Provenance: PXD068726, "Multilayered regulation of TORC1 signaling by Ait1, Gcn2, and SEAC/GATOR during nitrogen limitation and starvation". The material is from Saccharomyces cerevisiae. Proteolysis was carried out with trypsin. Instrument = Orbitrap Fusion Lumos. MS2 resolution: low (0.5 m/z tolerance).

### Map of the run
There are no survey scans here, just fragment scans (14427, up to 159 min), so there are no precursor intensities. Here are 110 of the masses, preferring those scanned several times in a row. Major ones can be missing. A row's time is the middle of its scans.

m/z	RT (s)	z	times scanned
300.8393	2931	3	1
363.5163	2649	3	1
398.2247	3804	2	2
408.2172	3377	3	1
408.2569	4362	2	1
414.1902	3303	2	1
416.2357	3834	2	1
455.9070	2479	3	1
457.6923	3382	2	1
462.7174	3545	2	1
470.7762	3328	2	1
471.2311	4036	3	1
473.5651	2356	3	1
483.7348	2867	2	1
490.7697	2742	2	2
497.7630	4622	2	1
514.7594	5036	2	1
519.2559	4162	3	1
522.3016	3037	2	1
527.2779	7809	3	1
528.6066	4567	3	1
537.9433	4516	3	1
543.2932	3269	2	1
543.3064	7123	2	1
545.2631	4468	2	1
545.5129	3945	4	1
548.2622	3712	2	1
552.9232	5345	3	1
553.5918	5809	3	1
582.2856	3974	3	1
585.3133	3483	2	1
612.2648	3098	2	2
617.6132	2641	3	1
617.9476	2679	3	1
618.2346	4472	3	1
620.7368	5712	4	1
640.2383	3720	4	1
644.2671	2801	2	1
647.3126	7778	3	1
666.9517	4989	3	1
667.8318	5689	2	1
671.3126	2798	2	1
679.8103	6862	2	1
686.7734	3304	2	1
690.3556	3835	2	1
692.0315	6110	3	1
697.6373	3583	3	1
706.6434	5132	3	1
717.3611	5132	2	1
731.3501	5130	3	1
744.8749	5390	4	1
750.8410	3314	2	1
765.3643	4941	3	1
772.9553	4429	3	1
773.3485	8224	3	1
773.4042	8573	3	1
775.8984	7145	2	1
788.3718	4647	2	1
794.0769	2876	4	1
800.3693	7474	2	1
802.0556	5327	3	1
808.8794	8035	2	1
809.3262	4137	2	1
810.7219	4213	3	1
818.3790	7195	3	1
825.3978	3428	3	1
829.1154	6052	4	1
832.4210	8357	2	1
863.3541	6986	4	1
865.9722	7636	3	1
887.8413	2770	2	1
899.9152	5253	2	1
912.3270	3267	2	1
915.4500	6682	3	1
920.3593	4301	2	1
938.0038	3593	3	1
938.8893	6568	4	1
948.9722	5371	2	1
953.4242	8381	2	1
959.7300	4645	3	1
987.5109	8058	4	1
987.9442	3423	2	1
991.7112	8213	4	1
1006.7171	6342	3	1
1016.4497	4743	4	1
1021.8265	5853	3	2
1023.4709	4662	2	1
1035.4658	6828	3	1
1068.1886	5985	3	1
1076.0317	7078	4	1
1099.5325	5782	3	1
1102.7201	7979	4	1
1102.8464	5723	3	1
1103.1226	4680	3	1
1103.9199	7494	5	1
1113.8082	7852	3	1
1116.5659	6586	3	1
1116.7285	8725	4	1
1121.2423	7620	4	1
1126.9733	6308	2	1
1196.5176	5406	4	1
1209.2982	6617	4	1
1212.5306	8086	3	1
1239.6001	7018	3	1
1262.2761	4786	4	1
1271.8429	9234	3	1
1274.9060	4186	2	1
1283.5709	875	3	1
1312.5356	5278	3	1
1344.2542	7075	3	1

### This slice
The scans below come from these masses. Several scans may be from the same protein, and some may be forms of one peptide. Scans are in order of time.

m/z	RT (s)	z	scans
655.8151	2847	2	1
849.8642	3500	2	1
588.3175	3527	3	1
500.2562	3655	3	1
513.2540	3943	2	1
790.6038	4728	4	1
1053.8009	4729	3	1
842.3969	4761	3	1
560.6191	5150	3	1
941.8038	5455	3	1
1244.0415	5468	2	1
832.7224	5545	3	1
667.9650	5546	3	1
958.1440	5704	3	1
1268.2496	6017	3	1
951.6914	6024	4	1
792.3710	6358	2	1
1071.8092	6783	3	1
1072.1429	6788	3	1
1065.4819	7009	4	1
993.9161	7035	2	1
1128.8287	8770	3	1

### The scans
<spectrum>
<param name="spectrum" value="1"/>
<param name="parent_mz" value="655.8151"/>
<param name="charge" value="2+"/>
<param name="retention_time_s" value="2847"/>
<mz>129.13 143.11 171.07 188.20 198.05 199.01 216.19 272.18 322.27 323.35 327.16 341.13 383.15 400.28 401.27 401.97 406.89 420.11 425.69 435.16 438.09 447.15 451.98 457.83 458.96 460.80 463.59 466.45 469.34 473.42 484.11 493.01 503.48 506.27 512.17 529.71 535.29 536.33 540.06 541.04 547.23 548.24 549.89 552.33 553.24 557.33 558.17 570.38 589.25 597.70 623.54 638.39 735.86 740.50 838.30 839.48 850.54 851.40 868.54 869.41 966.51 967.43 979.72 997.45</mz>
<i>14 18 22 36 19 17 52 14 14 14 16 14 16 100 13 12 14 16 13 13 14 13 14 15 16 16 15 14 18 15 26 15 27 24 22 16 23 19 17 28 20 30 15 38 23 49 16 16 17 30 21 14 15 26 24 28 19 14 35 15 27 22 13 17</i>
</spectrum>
Matched peaks:
400.28 → y3 +PRK
838.30 → y7
966.51 → y9 +GA
548.24 → y10++ +E
216.19 → b2 +NT
129.13 → y1-H2O
570.38 → y5-H3PO4
740.50 → y7-H3PO4
868.54 → y9-H3PO4
997.45 → y10-H3PO4
198.05 → b2-H2O
327.16 → b3-H2O
512.17 → b6-H2O
188.20 → a2
401.27 → y3 isotope
869.41 → y9-H3PO4 isotope
First choice: NTEGAGIST(ph)PRK - highly likely, 85% or NTEGAGIS(ph)TPRK - less likely, 5%
The fragments leave the site open.
From: Monopolar spindle protein 2 (MPS2, P53159)

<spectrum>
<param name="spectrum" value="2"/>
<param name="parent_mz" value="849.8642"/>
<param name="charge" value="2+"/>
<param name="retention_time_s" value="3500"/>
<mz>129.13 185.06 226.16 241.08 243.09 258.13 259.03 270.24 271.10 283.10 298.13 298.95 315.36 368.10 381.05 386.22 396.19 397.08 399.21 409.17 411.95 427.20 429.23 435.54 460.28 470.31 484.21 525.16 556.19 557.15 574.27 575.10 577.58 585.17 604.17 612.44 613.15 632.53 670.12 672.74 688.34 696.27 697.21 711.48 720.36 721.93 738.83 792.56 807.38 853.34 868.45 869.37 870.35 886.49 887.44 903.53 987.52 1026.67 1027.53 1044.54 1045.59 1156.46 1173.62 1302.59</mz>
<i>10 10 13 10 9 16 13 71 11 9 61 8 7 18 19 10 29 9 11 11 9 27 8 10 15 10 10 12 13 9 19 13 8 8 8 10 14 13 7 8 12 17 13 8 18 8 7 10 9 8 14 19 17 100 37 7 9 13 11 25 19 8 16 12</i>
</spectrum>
Matched peaks:
460.28 → y4
574.27 → y5 +N
688.34 → y6 +N
886.49 → y8 +PT
987.52 → y9 +T
1044.54 → y10 +G
1173.62 → y11 +E
1302.59 → y12 +E
283.10 → b2 +S(ph)D
396.19 → b3 +I
525.16 → b4 +E
129.13 → y1-H2O
868.45 → y8-H2O
1156.46 → y11-NH3
185.06 → b2-H3PO4
298.13 → b3-H3PO4
427.20 → b4-H3PO4
556.19 → b5-H3PO4
368.10 → a3
386.22 → y3-NH3 or y7-H2O++
397.08 → b3 isotope
887.44 → y8 isotope
1045.59 → y10 isotope
First choice: S(ph)DIEEGTPTNNGQQK isolated at M+1 - almost certain, 99%
From: Pheromone receptor transcription factor (MCM1, P11746)

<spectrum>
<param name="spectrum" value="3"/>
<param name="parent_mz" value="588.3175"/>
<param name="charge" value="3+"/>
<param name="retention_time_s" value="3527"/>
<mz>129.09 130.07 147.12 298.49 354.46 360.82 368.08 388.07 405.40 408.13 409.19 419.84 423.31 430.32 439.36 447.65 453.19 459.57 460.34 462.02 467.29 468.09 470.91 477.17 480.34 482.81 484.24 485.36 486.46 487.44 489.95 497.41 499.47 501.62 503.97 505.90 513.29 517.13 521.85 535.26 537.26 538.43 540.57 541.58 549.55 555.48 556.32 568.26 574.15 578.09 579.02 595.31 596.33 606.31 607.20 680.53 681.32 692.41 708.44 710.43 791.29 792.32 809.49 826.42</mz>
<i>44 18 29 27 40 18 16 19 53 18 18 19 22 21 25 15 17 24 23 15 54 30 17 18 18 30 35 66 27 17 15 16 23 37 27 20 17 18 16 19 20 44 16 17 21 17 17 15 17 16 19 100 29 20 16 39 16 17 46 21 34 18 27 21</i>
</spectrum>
Matched peaks:
147.12 → y1 +K
485.36 → y4 +PIK
826.42 → y7 +SSS(ph)
467.29 → b4
595.31 → b5 +Q
708.44 → b6 +L
809.49 → b7 +T
405.40 → b7++
129.09 → a1 or y1-H2O
486.46 → y4 isotope
596.33 → b5 isotope
First choice: RPNVQLTQSSS(ph)PIKK - more likely than not, 75% or RPNVQLTQS(ph)SSPIKK - less likely, 10% or RPNVQLTQSS(ph)SPIKK - less likely, 10%
The fragments leave the site open.
From: Chromosomal passenger complex protein BIR1 (BIR1, P47134)

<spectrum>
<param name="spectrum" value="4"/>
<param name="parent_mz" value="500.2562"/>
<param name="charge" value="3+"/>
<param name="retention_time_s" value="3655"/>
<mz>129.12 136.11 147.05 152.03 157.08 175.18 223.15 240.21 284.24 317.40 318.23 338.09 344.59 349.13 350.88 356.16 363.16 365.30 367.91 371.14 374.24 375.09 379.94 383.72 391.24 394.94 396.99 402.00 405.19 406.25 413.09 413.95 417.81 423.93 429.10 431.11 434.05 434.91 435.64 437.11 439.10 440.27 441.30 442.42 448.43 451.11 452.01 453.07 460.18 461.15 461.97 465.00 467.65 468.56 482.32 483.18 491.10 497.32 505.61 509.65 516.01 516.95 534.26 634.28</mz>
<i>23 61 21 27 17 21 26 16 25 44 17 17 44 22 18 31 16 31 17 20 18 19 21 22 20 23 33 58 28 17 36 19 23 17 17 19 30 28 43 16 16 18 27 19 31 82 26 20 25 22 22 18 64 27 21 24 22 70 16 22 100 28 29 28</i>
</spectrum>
Matched peaks:
175.18 → y1 +R
497.32 → y4 +PKP
634.28 → y5 +H
374.24 → y6++ +I
516.01 → y9++ +PAD
344.59 → y9+++
356.16 → b3 +T(ph)SS
338.09 → b3-H2O
371.14 → b4-H3PO4
467.65 → p-H3PO4+++
First choice: T(ph)SSIPADIHPKPR - about even, 40% or TS(ph)SIPADIHPKPR - less likely, 35% or TSS(ph)IPADIHPKPR - less likely, 20%
The fragments leave the site open.
From: Chromosomal passenger complex protein BIR1 (BIR1, P47134)

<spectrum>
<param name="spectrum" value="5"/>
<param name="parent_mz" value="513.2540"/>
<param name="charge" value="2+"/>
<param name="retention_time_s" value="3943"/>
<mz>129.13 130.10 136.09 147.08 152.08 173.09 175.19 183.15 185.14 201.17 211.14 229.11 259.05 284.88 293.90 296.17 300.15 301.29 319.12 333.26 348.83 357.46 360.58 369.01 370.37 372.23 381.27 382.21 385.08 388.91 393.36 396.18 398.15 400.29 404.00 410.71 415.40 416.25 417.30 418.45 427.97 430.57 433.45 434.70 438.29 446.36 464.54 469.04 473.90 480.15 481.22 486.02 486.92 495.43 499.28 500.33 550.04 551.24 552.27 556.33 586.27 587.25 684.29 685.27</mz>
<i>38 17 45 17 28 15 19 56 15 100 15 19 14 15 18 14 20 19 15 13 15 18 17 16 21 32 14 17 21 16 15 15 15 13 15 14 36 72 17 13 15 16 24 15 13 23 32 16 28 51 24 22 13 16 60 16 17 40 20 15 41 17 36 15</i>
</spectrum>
Matched peaks:
147.08 → y1 +K
319.12 → y3 +TA
416.25 → y4 +P
684.29 → y6 +ST(ph)
229.11 → b2 +EV
129.13 → y1-H2O
499.28 → y5-H3PO4
586.27 → y6-H3PO4
211.14 → b2-H2O
201.17 → a2
464.54 → p-H3PO4++
417.30 → y4 isotope
500.33 → y5-H3PO4 isotope
587.25 → y6-H3PO4 isotope
685.27 → y6 isotope
First choice: EVIST(ph)PTAK - highly likely, 85% or EVIS(ph)TPTAK - less likely, 15%
The fragments leave the site open.
From: Chromosomal passenger complex protein BIR1 (BIR1, P47134)

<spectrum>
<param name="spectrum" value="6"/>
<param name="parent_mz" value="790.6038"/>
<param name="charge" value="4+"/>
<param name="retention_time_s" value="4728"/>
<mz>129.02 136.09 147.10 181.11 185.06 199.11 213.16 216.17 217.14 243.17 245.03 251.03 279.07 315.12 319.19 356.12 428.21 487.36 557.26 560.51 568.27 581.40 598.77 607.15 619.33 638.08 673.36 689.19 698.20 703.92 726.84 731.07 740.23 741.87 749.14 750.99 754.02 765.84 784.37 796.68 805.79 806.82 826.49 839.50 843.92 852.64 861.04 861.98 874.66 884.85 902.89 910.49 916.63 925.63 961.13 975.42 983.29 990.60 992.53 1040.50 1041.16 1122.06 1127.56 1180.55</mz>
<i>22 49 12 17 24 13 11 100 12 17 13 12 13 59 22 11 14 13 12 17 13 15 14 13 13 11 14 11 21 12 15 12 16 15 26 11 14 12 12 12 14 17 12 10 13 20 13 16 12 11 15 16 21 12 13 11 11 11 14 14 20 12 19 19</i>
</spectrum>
Matched peaks:
147.10 → y1 +K
319.19 → y3 +TA
560.51 → y5 +KI
990.60 → y9
1127.56 → y10 +H
1041.16 → y18++
216.17 → b2 +SQ
315.12 → b3 +V
428.21 → b4 +I
557.26 → b5 +E
199.11 → b2-NH3
784.37 → b7-NH3
136.09 → immonium Y
First choice: SQVIEEDYDDEQNTS(ph)AQHVESDKITAK - more likely than not, 70% or SQVIEEDYDDEQNT(ph)SAQHVESDKITAK - less likely, 20% or SQVIEEDYDDEQNTSAQHVES(ph)DKITAK - less likely, 10%
The fragments leave the site open.
From: Cohesin subunit SCC3 (IRR1, P40541)

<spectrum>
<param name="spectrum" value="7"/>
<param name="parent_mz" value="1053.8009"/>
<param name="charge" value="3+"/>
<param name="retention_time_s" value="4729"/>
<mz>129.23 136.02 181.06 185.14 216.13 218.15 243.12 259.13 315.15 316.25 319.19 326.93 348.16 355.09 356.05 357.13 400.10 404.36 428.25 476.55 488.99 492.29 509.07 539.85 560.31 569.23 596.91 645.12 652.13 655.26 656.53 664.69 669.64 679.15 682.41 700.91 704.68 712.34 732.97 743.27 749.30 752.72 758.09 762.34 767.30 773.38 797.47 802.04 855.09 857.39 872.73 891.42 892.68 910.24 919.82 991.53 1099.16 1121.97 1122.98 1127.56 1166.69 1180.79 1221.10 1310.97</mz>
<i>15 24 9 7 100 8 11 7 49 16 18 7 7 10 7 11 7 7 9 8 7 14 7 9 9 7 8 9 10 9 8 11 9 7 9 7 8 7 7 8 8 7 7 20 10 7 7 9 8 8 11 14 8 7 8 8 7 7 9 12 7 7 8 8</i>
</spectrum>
Matched peaks:
218.15 → y2 +AK
319.19 → y3 +T
560.31 → y5 +KI
762.34 → y7 +SD
891.42 → y8 +E
1127.56 → y10 +HV
855.09 → y15++
216.13 → b2 +SQ
315.15 → b3 +V
428.25 → b4 +I
773.38 → a7
136.02 → immonium Y
First choice: SQVIEEDYDDEQNTS(ph)AQHVESDKITAK - about even, 45% or SQVIEEDYDDEQNT(ph)SAQHVESDKITAK - less likely, 35% or SQVIEEDY(ph)DDEQNTSAQHVESDKITAK - less likely, 10%
The fragments leave the site open.
From: Cohesin subunit SCC3 (IRR1, P40541)

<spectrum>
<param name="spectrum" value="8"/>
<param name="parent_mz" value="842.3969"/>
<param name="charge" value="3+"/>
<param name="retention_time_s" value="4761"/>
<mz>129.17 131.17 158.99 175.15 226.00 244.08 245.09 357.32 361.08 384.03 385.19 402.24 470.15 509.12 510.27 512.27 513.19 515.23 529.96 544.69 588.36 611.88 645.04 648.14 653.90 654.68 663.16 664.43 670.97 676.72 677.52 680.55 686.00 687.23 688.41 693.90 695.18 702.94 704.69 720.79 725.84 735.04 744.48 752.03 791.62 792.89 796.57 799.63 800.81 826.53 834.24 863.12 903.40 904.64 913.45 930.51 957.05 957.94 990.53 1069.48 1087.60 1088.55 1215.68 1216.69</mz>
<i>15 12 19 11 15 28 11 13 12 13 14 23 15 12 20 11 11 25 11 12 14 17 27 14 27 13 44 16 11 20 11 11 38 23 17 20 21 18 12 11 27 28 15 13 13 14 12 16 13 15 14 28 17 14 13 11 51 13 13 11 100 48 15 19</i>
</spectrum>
Matched peaks:
175.15 → y1 +R
361.08 → y3 +GE
588.36 → y5 +NL
903.40 → y8 +SEV
990.53 → y9 +S
1087.60 → y10 +P
1215.68 → y11 +Q
158.99 → b2 +SA
402.24 → b4 +EN
515.23 → b5 +I
1069.48 → y10-H2O
863.12 → y17-H3PO4++
913.45 → y18-H3PO4++
957.05 → y19-H3PO4++
384.03 → b4-H2O
670.97 → b14-H3PO4++ or y19+++
1088.55 → y10 isotope
First choice: SAENISTGS(ph)PTGKQPSSEVNLGER - highly likely, 90% or SAENISTGSPT(ph)GKQPSSEVNLGER - less likely, 10%
The fragments leave the site open.
From: SCOCO-like protein 1 (SLO1, Q3E784)

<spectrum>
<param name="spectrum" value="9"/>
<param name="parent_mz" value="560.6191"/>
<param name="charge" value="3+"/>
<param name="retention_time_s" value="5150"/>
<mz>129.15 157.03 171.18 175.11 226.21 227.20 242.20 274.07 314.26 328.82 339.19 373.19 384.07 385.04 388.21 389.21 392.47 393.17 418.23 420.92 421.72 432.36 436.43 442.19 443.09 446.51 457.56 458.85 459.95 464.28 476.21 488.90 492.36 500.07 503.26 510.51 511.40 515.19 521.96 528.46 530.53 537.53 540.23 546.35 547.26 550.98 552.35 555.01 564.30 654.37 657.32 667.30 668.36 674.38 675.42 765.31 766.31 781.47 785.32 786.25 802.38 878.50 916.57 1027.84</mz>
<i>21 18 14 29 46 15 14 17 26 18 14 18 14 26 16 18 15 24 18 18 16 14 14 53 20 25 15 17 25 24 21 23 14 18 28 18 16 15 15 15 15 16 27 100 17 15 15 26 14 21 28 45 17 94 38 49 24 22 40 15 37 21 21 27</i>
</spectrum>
Matched peaks:
175.11 → y1 +R
388.21 → y3 +NV
546.35 → y5 +SA
674.38 → y6 +Q
802.38 → y7 +Q
226.21 → b2 +KP
393.17 → b3 +S(ph)
540.23 → b4 +F
765.31 → b6 +PQ
878.50 → b7 +L
657.32 → y6-NH3
667.30 → b6-H3PO4
442.19 → b4-H3PO4 or y4-NH3
547.26 → y5 isotope
668.36 → b6-H3PO4 isotope
675.42 → y6 isotope
766.31 → b6 isotope
First choice: KPS(ph)FPQLQQSANVR - almost certain, 99%
From: Styryl dye vacuolar localization protein 3 (SVL3, Q03088)

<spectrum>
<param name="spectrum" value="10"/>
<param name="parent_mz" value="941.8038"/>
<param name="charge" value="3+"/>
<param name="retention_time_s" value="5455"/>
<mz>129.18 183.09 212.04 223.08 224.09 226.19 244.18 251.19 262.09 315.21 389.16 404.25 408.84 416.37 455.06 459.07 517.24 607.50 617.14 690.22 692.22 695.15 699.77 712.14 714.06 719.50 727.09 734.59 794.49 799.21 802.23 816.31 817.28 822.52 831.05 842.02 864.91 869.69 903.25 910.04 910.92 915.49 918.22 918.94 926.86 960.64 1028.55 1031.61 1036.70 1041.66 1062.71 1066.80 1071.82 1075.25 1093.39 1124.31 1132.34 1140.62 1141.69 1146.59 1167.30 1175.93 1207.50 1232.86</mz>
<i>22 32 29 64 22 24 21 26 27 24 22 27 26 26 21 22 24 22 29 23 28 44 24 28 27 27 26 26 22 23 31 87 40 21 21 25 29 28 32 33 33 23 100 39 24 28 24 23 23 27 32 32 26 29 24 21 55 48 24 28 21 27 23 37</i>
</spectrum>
Matched peaks:
459.07 → y4
802.23 → y7 +QQS
915.49 → y8 +L
1140.62 → y10 +PQ
918.94 → y15++
1124.31 → y19++
262.09 → b2 +FN
869.69 → y15-H3PO4++
1132.34 → y20-H3PO4++
1232.86 → y22-H3PO4++
244.18 → b2-H2O
842.02 → b15-H3PO4++
1066.80 → y18++ or b18-H2O++
1075.25 → y19-H3PO4++ or b18++
1141.69 → y10 isotope
First choice: FNNSNNSIPRKPS(ph)FPQLQQSANVR - about even, 60% or FNNSNNS(ph)IPRKPSFPQLQQSANVR - less likely, 25% or FNNS(ph)NNSIPRKPSFPQLQQSANVR - less likely, 10%
The fragments leave the site open.
From: Styryl dye vacuolar localization protein 3 (SVL3, Q03088)

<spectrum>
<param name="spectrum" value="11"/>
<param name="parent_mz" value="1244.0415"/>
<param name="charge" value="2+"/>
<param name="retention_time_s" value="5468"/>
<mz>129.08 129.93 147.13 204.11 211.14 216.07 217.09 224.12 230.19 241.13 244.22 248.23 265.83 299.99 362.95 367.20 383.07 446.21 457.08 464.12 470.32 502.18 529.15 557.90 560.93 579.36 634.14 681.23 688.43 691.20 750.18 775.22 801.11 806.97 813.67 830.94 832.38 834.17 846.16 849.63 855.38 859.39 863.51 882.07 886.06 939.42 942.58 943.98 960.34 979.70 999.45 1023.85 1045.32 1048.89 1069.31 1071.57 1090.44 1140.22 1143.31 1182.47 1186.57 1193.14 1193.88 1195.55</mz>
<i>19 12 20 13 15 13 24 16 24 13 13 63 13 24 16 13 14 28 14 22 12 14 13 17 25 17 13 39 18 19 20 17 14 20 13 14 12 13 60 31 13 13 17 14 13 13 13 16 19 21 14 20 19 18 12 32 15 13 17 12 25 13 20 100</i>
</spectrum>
Matched peaks:
147.13 → y1 +K
248.23 → y2 +T
464.12 → y4 +TD
691.20 → y6 +IN
849.63 → y8 +TG
846.16 → y15++
129.08 → y1-H2O
230.19 → y2-H2O
446.21 → y4-H2O
832.38 → y8-NH3
470.32 → b5-H3PO4
1071.57 → b20-H3PO4++
First choice: GIDS(ph)DNDNVIREDDTGINTDTK - highly likely, 85% or something else - less likely, 15%
From: Chromosomal passenger complex protein BIR1 (BIR1, P47134)

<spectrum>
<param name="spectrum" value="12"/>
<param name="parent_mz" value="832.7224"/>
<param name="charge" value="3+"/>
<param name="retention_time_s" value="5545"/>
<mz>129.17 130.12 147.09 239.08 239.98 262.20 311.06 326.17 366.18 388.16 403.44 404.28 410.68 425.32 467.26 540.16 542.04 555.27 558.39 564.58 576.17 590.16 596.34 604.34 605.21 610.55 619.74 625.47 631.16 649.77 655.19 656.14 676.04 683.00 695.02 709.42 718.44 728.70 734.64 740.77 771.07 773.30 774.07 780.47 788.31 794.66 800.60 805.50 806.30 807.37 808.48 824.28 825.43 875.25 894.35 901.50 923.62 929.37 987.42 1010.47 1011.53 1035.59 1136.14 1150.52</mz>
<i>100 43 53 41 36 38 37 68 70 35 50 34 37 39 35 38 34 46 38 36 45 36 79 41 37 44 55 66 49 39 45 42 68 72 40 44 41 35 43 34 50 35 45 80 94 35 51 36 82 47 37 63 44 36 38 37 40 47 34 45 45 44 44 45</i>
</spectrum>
Matched peaks:
147.09 → y1 +K
262.20 → y2 +D
425.32 → y3 +Y
923.62 → y7
1010.47 → y8 +S
788.31 → y13++
894.35 → y15++ +DP
366.18 → b3 +EVH
467.26 → b4 +T
709.42 → b6 +NQ
824.28 → b7 +D
695.02 → b13-H3PO4++
987.42 → b18-H3PO4++
First choice: EVHTNQDPLDVS(ph)ASKIQEYDK - more likely than not, 75% or EVHTNQDPLDVSAS(ph)KIQEYDK - less likely, 20%
The fragments leave the site open.
From: Transposon Ty1-GR2 Gag-Pol polyprotein (TY1B-GR2, Q12269) (or a close relative)

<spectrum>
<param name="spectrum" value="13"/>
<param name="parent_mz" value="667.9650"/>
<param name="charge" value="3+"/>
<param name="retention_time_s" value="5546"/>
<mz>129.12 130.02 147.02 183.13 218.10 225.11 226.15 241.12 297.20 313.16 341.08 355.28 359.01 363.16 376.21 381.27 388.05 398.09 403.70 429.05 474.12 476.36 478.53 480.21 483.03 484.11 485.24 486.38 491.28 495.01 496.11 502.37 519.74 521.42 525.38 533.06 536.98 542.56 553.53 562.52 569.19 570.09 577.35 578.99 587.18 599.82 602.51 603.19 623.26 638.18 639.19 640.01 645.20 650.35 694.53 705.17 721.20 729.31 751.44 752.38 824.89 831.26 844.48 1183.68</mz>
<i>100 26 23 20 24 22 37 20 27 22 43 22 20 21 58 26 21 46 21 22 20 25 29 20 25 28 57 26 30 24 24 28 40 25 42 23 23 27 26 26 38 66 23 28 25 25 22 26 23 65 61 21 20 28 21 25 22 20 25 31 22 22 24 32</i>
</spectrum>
Matched peaks:
147.02 → y1 +K
218.10 → y2 +A
376.21 → y4 +GT
491.28 → y5 +D
638.18 → y6 +F
751.44 → y7 +I
844.48 → y14++
496.11 → b4
721.20 → b6 +PK
129.12 → y1-H2O
474.12 → y5-NH3
241.12 → b2-NH3
398.09 → b4-H3PO4
623.26 → b6-H3PO4
577.35 → b10-H3PO4++
297.20 → b3-H2O or b5++
705.17 → y12++ or y13-H3PO4++
First choice: KEGT(ph)PKTDS(ph)FIFDGTAK - highly likely, 85% or KEGT(ph)PKT(ph)DSFIFDGTAK - less likely, 10%
The fragments leave the site open.
From: Mediator of RNA polymerase II transcription subunit 4 (MED4, Q12343)

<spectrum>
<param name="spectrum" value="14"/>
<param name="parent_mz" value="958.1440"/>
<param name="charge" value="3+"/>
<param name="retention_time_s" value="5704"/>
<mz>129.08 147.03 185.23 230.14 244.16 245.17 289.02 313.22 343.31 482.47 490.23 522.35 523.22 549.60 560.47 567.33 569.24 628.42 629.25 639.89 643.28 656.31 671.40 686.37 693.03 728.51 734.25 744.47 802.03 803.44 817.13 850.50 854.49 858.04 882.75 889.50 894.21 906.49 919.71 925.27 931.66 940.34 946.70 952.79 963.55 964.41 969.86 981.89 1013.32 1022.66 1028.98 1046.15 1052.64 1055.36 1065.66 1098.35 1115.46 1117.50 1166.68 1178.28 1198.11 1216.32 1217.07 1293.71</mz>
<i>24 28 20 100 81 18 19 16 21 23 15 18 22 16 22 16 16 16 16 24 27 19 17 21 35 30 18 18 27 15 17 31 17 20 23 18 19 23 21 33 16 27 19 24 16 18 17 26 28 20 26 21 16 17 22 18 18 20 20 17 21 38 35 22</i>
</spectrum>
Matched peaks:
147.03 → y1 +K
244.16 → y2 +P
569.24 → y5 +PEV
850.50 → y8 +GGS(ph)
964.41 → y9 +N
230.14 → b2 +TQ
129.08 → y1-H2O
963.55 → y10-H3PO4
931.66 → y18-H3PO4++
1166.68 → y22-H3PO4++
343.31 → y3 or b3
925.27 → p-H3PO4+++
First choice: TQIVDQNLGDIDRDKVPNGGS(ph)PEVPK isolated at M+1 - highly likely, 85% or T(ph)QIVDQNLGDIDRDKVPNGGSPEVPK isolated at M+1 - less likely, 10%
The fragments leave the site open.
From: Chromosomal passenger complex protein BIR1 (BIR1, P47134)

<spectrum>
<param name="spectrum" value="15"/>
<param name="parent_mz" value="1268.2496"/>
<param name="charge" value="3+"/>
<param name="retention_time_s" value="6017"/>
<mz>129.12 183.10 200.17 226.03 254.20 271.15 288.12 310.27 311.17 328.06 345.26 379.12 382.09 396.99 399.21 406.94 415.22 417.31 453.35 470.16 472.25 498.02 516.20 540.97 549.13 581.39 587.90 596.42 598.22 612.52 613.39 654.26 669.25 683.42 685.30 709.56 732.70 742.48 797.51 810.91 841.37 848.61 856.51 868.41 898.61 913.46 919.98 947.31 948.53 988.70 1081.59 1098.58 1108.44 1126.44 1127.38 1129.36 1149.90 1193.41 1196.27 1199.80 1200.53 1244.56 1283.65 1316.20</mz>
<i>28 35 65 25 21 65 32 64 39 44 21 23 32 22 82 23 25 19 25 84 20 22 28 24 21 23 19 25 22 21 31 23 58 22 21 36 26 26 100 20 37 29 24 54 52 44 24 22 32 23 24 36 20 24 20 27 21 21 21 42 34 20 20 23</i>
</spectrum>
Matched peaks:
310.27 → y2 +YK
654.26 → y5 +TNE
1098.58 → y9
1199.80 → y10 +T
200.17 → b2 +AQ
271.15 → b3 +A
399.21 → b4 +Q
470.16 → b5 +A
598.22 → b6 +Q
669.25 → b7 +A
797.51 → b8 +Q
868.41 → b9 +A
129.12 → y1-H2O
183.10 → b2-NH3
254.20 → b3-NH3
581.39 → b6-NH3
856.51 → y7 or b17++
First choice: AQAQAQAQAQSQAQTSIEALT(ph)PTEATNQSDTNEYK - about even, 40% or AQAQAQAQAQSQAQTSIEALTPT(ph)EATNQSDTNEYK - less likely, 15% or AQAQAQAQAQSQAQTS(ph)IEALTPTEATNQSDTNEYK - less likely, 10% or AQAQAQAQAQS(ph)QAQTSIEALTPTEATNQSDTNEYK - less likely, 10% or something else - less likely, 25%
The fragments leave the site open.
From: Styryl dye vacuolar localization protein 3 (SVL3, Q03088), if the peptide is right

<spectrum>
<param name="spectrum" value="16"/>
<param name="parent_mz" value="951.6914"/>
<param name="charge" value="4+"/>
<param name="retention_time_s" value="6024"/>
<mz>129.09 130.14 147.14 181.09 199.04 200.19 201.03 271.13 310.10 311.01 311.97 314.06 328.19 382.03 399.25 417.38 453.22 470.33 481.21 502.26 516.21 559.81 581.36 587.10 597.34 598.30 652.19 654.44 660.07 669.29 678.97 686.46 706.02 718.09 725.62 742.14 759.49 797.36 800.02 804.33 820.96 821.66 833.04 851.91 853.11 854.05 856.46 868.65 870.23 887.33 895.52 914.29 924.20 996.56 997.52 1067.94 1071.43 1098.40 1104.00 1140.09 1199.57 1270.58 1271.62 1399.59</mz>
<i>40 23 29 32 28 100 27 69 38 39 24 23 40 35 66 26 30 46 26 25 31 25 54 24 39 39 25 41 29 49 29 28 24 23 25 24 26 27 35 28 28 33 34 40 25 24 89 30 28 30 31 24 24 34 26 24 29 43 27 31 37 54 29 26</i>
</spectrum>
Matched peaks:
147.14 → y1 +K
310.10 → y2 +Y
654.44 → y5 +TNE
856.46 → y7 +SD
1098.40 → y9 +NQ
1199.57 → y10 +T
1270.58 → y11 +A
1399.59 → y12 +E
200.19 → b2 +AQ
271.13 → b3 +A
399.25 → b4 +Q
470.33 → b5 +A
598.30 → b6 +Q
669.29 → b7 +A
797.36 → b8 +Q
996.56 → b10 +AQ
706.02 → b14++
1104.00 → b21++
129.09 → y1-H2O
453.22 → b5-NH3
581.36 → b6-NH3
997.52 → b10 isotope
1271.62 → y11 isotope
First choice: AQAQAQAQAQSQAQTSIEALT(ph)PTEATNQSDTNEYK isolated at M+1 - more likely than not, 70% or AQAQAQAQAQSQAQTSIEALTPT(ph)EATNQSDTNEYK isolated at M+1 - less likely, 10% or AQAQAQAQAQSQAQTS(ph)IEALTPTEATNQSDTNEYK isolated at M+1 - less likely, 5% or AQAQAQAQAQS(ph)QAQTSIEALTPTEATNQSDTNEYK isolated at M+1 - less likely, 5%
The fragments leave the site open.
From: Styryl dye vacuolar localization protein 3 (SVL3, Q03088)

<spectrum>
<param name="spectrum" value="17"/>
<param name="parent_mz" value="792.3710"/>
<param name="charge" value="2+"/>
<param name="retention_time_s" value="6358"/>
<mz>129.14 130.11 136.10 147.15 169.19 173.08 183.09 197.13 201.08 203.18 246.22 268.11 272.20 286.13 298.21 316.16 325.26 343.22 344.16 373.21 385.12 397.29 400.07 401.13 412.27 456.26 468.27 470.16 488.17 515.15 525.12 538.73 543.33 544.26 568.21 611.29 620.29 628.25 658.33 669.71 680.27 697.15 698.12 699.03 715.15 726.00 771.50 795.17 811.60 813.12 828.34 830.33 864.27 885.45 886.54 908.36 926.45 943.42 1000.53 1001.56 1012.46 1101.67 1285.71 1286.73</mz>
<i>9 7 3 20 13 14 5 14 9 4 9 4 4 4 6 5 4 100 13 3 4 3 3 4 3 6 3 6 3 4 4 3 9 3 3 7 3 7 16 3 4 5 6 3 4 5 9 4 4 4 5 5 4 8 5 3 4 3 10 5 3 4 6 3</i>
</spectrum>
Matched peaks:
147.15 → y1 +K
246.22 → y2 +V
343.22 → y3 +P
456.26 → y4 +I
543.33 → y5 +S
658.33 → y6 +D
771.50 → y7 +L
885.45 → y8 +N
1000.53 → y9 +D
1101.67 → y10 +T
201.08 → b2 +LS
316.16 → b3 +D
813.12 → b7
926.45 → b8 +L
129.14 → y1-H2O
325.26 → y3-H2O
1285.71 → y12-H3PO4
183.09 → b2-H2O
298.21 → b3-H2O
385.12 → b4-H3PO4
715.15 → b7-H3PO4
795.17 → b7-H2O
828.34 → b8-H3PO4
908.36 → b8-H2O
943.42 → b9-H3PO4
173.08 → a2
544.26 → y5 isotope
886.54 → y8 isotope
1001.56 → y9 isotope
1286.73 → y12-H3PO4 isotope
First choice: LSDS(ph)TDNLDSIPVK - highly likely, 85% or LS(ph)DSTDNLDSIPVK - less likely, 5% or LSDST(ph)DNLDSIPVK - less likely, 5%
The fragments leave the site open.
From: Inositol polyphosphate multikinase (ARG82, P07250)

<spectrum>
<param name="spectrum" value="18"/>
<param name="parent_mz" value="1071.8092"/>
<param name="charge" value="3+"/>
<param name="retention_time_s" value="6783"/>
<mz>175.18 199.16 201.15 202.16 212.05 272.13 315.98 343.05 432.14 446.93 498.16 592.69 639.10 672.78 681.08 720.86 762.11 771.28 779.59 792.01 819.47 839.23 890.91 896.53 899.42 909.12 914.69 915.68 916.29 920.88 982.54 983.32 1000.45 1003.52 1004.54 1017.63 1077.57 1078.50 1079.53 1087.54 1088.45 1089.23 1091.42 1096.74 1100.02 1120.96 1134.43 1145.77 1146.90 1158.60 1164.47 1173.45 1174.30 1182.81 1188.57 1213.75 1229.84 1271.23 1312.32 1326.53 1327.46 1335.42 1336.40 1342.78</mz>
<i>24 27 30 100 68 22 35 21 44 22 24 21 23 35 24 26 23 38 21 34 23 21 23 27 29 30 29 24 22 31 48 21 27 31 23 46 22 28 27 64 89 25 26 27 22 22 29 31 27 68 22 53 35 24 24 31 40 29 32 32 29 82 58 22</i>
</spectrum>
Matched peaks:
175.18 → y1 +R
1088.45 → y19++
890.91 → y24+++
202.16 → b2 +NS
315.98 → b3 +N
446.93 → b4 +M
771.28 → b7 +PNI
1326.53 → b13
1164.47 → b22++
982.54 → y9-H3PO4
720.86 → b14++ or y12++
1335.42 → y24++ or y25-H3PO4++
1327.46 → b13 isotope
First choice: NSNMPNIGNPSSINMSDFGRPPNNSS(ph)QTR - about even, 40% or NSNMPNIGNPSSINMSDFGRPPNNS(ph)SQTR - less likely, 35% or NSNMPNIGNPSSINMSDFGRPPNNSSQT(ph)R - less likely, 15%
The fragments leave the site open.
From: Styryl dye vacuolar localization protein 3 (SVL3, Q03088)

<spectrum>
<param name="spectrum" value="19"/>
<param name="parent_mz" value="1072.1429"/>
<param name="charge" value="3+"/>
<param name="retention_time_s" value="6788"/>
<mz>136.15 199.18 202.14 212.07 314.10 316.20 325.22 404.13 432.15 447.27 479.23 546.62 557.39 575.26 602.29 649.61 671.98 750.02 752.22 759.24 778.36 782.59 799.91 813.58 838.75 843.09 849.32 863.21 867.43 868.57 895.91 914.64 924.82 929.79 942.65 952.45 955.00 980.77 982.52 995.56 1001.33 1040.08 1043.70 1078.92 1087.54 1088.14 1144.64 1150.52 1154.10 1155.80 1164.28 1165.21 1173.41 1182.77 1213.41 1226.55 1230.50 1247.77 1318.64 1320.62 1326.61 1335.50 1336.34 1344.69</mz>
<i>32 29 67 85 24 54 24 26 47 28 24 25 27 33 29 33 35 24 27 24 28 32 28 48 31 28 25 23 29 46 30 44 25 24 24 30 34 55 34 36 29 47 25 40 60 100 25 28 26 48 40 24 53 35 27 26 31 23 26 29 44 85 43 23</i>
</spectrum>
Matched peaks:
404.13 → y3 +QTR
778.36 → y13++
1088.14 → y19++
202.14 → b2 +NS
316.20 → b3 +N
447.27 → b4 +M
942.65 → b9
1326.61 → b13
982.52 → y9-H3PO4
995.56 → y18-H3PO4++
1144.64 → y21-H3PO4++
1155.80 → b22-H2O++
1001.33 → y17++ or y28-H3PO4+++
1335.50 → y24++ or y25-H3PO4++
First choice: NSNMPNIGNPSSINMSDFGRPPNNSS(ph)QTR isolated at M+1 - about even, 50% or NSNMPNIGNPSSINMSDFGRPPNNS(ph)SQTR isolated at M+1 - less likely, 35% or NSNMPNIGNPSSINMSDFGRPPNNSSQT(ph)R isolated at M+1 - less likely, 10%
The fragments leave the site open.
From: Styryl dye vacuolar localization protein 3 (SVL3, Q03088)

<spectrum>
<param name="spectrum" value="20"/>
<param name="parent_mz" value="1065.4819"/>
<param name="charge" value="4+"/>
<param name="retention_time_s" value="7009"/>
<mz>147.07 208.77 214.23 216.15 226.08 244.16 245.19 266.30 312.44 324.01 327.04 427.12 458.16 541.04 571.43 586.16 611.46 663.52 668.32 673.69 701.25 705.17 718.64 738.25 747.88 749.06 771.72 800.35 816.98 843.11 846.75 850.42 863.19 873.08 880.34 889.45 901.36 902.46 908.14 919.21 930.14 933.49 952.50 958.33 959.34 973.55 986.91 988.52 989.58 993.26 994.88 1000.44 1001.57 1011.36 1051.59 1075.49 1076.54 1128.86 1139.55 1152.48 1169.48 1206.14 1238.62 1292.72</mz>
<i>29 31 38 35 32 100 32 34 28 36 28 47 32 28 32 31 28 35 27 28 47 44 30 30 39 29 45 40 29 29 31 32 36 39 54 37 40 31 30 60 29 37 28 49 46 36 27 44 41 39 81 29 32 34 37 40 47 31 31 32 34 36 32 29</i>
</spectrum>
Matched peaks:
147.07 → y1 +K
244.16 → y2 +P
586.16 → y5 +IND
701.25 → y6 +D
901.36 → y8 +TV
988.52 → y9 +S
1075.49 → y10 +S
214.23 → b2 +VN
800.35 → y7 or b8
1000.44 → a10 or b19-H2O++
First choice: VNNSSSNPDIS(ph)TNSVVHNAMQFTNTNNNTSSTVDINDPK isolated at M+1 - less likely, 15% or VNNSSSNPDISTNS(ph)VVHNAMQFTNTNNNTSSTVDINDPK isolated at M+1 - less likely, 15% or VNNSSSNPDISTNSVVHNAMQFTNT(ph)NNNTSSTVDINDPK isolated at M+1 - less likely, 10% or VNNSSSNPDISTNSVVHNAMQFTNTNNNT(ph)SSTVDINDPK isolated at M+1 - less likely, 10% or something else - about even, 50%
The fragments leave the site open.
From: Styryl dye vacuolar localization protein 3 (SVL3, Q03088), if the peptide is right

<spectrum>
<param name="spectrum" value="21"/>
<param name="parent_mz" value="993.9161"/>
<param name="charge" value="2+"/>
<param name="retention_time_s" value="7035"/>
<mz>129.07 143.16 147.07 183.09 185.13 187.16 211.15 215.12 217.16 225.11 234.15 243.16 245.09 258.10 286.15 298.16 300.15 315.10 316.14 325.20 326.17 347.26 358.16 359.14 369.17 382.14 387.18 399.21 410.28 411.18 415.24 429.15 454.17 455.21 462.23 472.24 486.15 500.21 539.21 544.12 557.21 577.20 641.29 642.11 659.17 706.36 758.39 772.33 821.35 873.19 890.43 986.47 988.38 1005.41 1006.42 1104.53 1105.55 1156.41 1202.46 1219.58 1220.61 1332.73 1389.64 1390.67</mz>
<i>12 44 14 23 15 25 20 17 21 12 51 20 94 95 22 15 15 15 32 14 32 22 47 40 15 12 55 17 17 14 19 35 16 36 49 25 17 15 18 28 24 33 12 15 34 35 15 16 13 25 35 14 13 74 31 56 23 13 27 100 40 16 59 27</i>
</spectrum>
Matched peaks:
147.07 → y1 +K
234.15 → y2 +S
347.26 → y3 +I
462.23 → y4 +D
577.20 → y5 +D
706.36 → y6 +E
821.35 → y7 +D
988.38 → y8 +S(ph)
1202.46 → y10 +VD
659.17 → y11++ +D
143.16 → b2 +AA
258.10 → b3 +D
387.18 → b4 +E
500.21 → b5 +L
557.21 → b6 +G
129.07 → y1-H2O
217.16 → y2-NH3
890.43 → y8-H3PO4
1005.41 → y9-H3PO4
1104.53 → y10-H3PO4
1219.58 → y11-H3PO4
1332.73 → y12-H3PO4
1389.64 → y13-H3PO4
369.17 → b4-H2O
539.21 → b6-H2O
472.24 → a5
1006.42 → y9-H3PO4 isotope
1105.55 → y10-H3PO4 isotope
1220.61 → y11-H3PO4 isotope
1390.67 → y13-H3PO4 isotope
First choice: AADELGIDVDS(ph)DEDDISK - almost certain, 99%
From: ATP-dependent RNA helicase MAK5 (MAK5, P38112)

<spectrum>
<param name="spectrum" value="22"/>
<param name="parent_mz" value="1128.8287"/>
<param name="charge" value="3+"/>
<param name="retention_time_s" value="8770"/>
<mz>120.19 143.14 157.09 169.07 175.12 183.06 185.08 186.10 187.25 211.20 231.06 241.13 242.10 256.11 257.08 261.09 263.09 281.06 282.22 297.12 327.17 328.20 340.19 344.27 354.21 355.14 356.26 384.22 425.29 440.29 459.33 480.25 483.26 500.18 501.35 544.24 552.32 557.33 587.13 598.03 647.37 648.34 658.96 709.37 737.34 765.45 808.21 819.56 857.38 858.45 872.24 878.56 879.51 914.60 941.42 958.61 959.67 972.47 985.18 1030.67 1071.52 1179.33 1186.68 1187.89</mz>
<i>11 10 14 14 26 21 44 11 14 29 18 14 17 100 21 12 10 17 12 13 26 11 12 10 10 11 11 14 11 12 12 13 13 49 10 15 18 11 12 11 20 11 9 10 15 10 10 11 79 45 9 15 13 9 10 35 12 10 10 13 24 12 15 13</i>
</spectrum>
Matched peaks:
175.12 → y1 +R
500.18 → y4 +PID
647.37 → y5 +F
857.38 → y7 +PL
958.61 → y8 +T
1071.52 → y9 +I
1186.68 → y10 +D
242.10 → b2 +LQ
157.09 → y1-H2O
483.26 → y4-NH3
941.42 → y8-NH3
425.29 → b4-H3PO4
120.19 → immonium F
501.35 → y4 isotope
648.34 → y5 isotope
858.45 → y7 isotope
959.67 → y8 isotope
First choice: LQNS(ph)ANNNSDDEDVDDEELDITPLFPIDR isolated at M+1 - about even, 45% or LQNSANNNS(ph)DDEDVDDEELDITPLFPIDR isolated at M+1 - less likely, 30% or LQNS(ph)AN(deam)NNSDDEDVDDEELDITPLFPIDR - less likely, 5% or something else - less likely, 20%
From: Cohesin subunit SCC3 (IRR1, P40541)

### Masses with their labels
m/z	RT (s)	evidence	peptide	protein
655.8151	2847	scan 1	NTEGAGIST(ph)PRK (site uncertain)	MPS2
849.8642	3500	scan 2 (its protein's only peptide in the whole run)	S(ph)DIEEGTPTNNGQQK isolated at M+1	MCM1 (rests on one peptide)
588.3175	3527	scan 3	RPNVQLTQSSS(ph)PIKK (site uncertain)	BIR1
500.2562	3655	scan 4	T(ph)SSIPADIHPKPR (site uncertain)	BIR1
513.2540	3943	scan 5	EVIST(ph)PTAK (site uncertain)	BIR1
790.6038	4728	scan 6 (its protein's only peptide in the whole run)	SQVIEEDYDDEQNTS(ph)AQHVESDKITAK (site uncertain)	IRR1 (rests on one peptide)
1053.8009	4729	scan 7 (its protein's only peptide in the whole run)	SQVIEEDYDDEQNTS(ph)AQHVESDKITAK (site uncertain)	IRR1 (rests on one peptide)
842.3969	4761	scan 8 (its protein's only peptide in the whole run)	SAENISTGS(ph)PTGKQPSSEVNLGER (site uncertain)	SLO1 (rests on one peptide)
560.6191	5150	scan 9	KPS(ph)FPQLQQSANVR	SVL3
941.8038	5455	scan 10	FNNSNNSIPRKPS(ph)FPQLQQSANVR (site uncertain)	SVL3
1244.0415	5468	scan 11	GIDS(ph)DNDNVIREDDTGINTDTK	BIR1
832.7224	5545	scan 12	EVHTNQDPLDVS(ph)ASKIQEYDK (site uncertain)	TY1B-GR2 (or a close relative)
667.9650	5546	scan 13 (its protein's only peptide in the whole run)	KEGT(ph)PKTDS(ph)FIFDGTAK (site uncertain)	MED4 (rests on one peptide)
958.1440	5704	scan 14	TQIVDQNLGDIDRDKVPNGGS(ph)PEVPK isolated at M+1 (site uncertain)	BIR1
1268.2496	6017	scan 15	AQAQAQAQAQSQAQTSIEALT(ph)PTEATNQSDTNEYK (only a guess)	SVL3, if the peptide is right
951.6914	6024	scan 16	AQAQAQAQAQSQAQTSIEALT(ph)PTEATNQSDTNEYK isolated at M+1 (site uncertain)	SVL3
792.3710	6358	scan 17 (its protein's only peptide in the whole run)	LSDS(ph)TDNLDSIPVK (site uncertain)	ARG82 (rests on one peptide)
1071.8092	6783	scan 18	NSNMPNIGNPSSINMSDFGRPPNNSS(ph)QTR (site uncertain)	SVL3
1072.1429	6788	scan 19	NSNMPNIGNPSSINMSDFGRPPNNSS(ph)QTR isolated at M+1 (site uncertain)	SVL3
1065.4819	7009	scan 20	VNNSSSNPDIS(ph)TNSVVHNAMQFTNTNNNTSSTVDINDPK isolated at M+1 (only a guess)	SVL3, if the peptide is right
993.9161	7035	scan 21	AADELGIDVDS(ph)DEDDISK	MAK5
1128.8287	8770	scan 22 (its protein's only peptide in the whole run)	LQNS(ph)ANNNSDDEDVDDEELDITPLFPIDR isolated at M+1 (modification uncertain)	IRR1 (rests on one peptide)

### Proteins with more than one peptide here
- Scans 3, 4, 5, 11 and 14: 5 peptides of Chromosomal passenger complex protein BIR1 (BIR1, P47134). These scans cover residues 361-369, 373-387, 474-495, 532-557 and 618-630 of its 954 residues.
- Scans 6, 7 and 22: 2 peptides of Cohesin subunit SCC3 (IRR1, P40541). These scans cover residues 14-40 and 620-648 of its 1150 residues.
- Scans 9, 10, 16, 18 and 19: 4 peptides of Styryl dye vacuolar localization protein 3 (SVL3, Q03088). These scans cover residues 414-448, 539-562 and 631-659 of its 825 residues. Scans 15 and 20 may belong here too.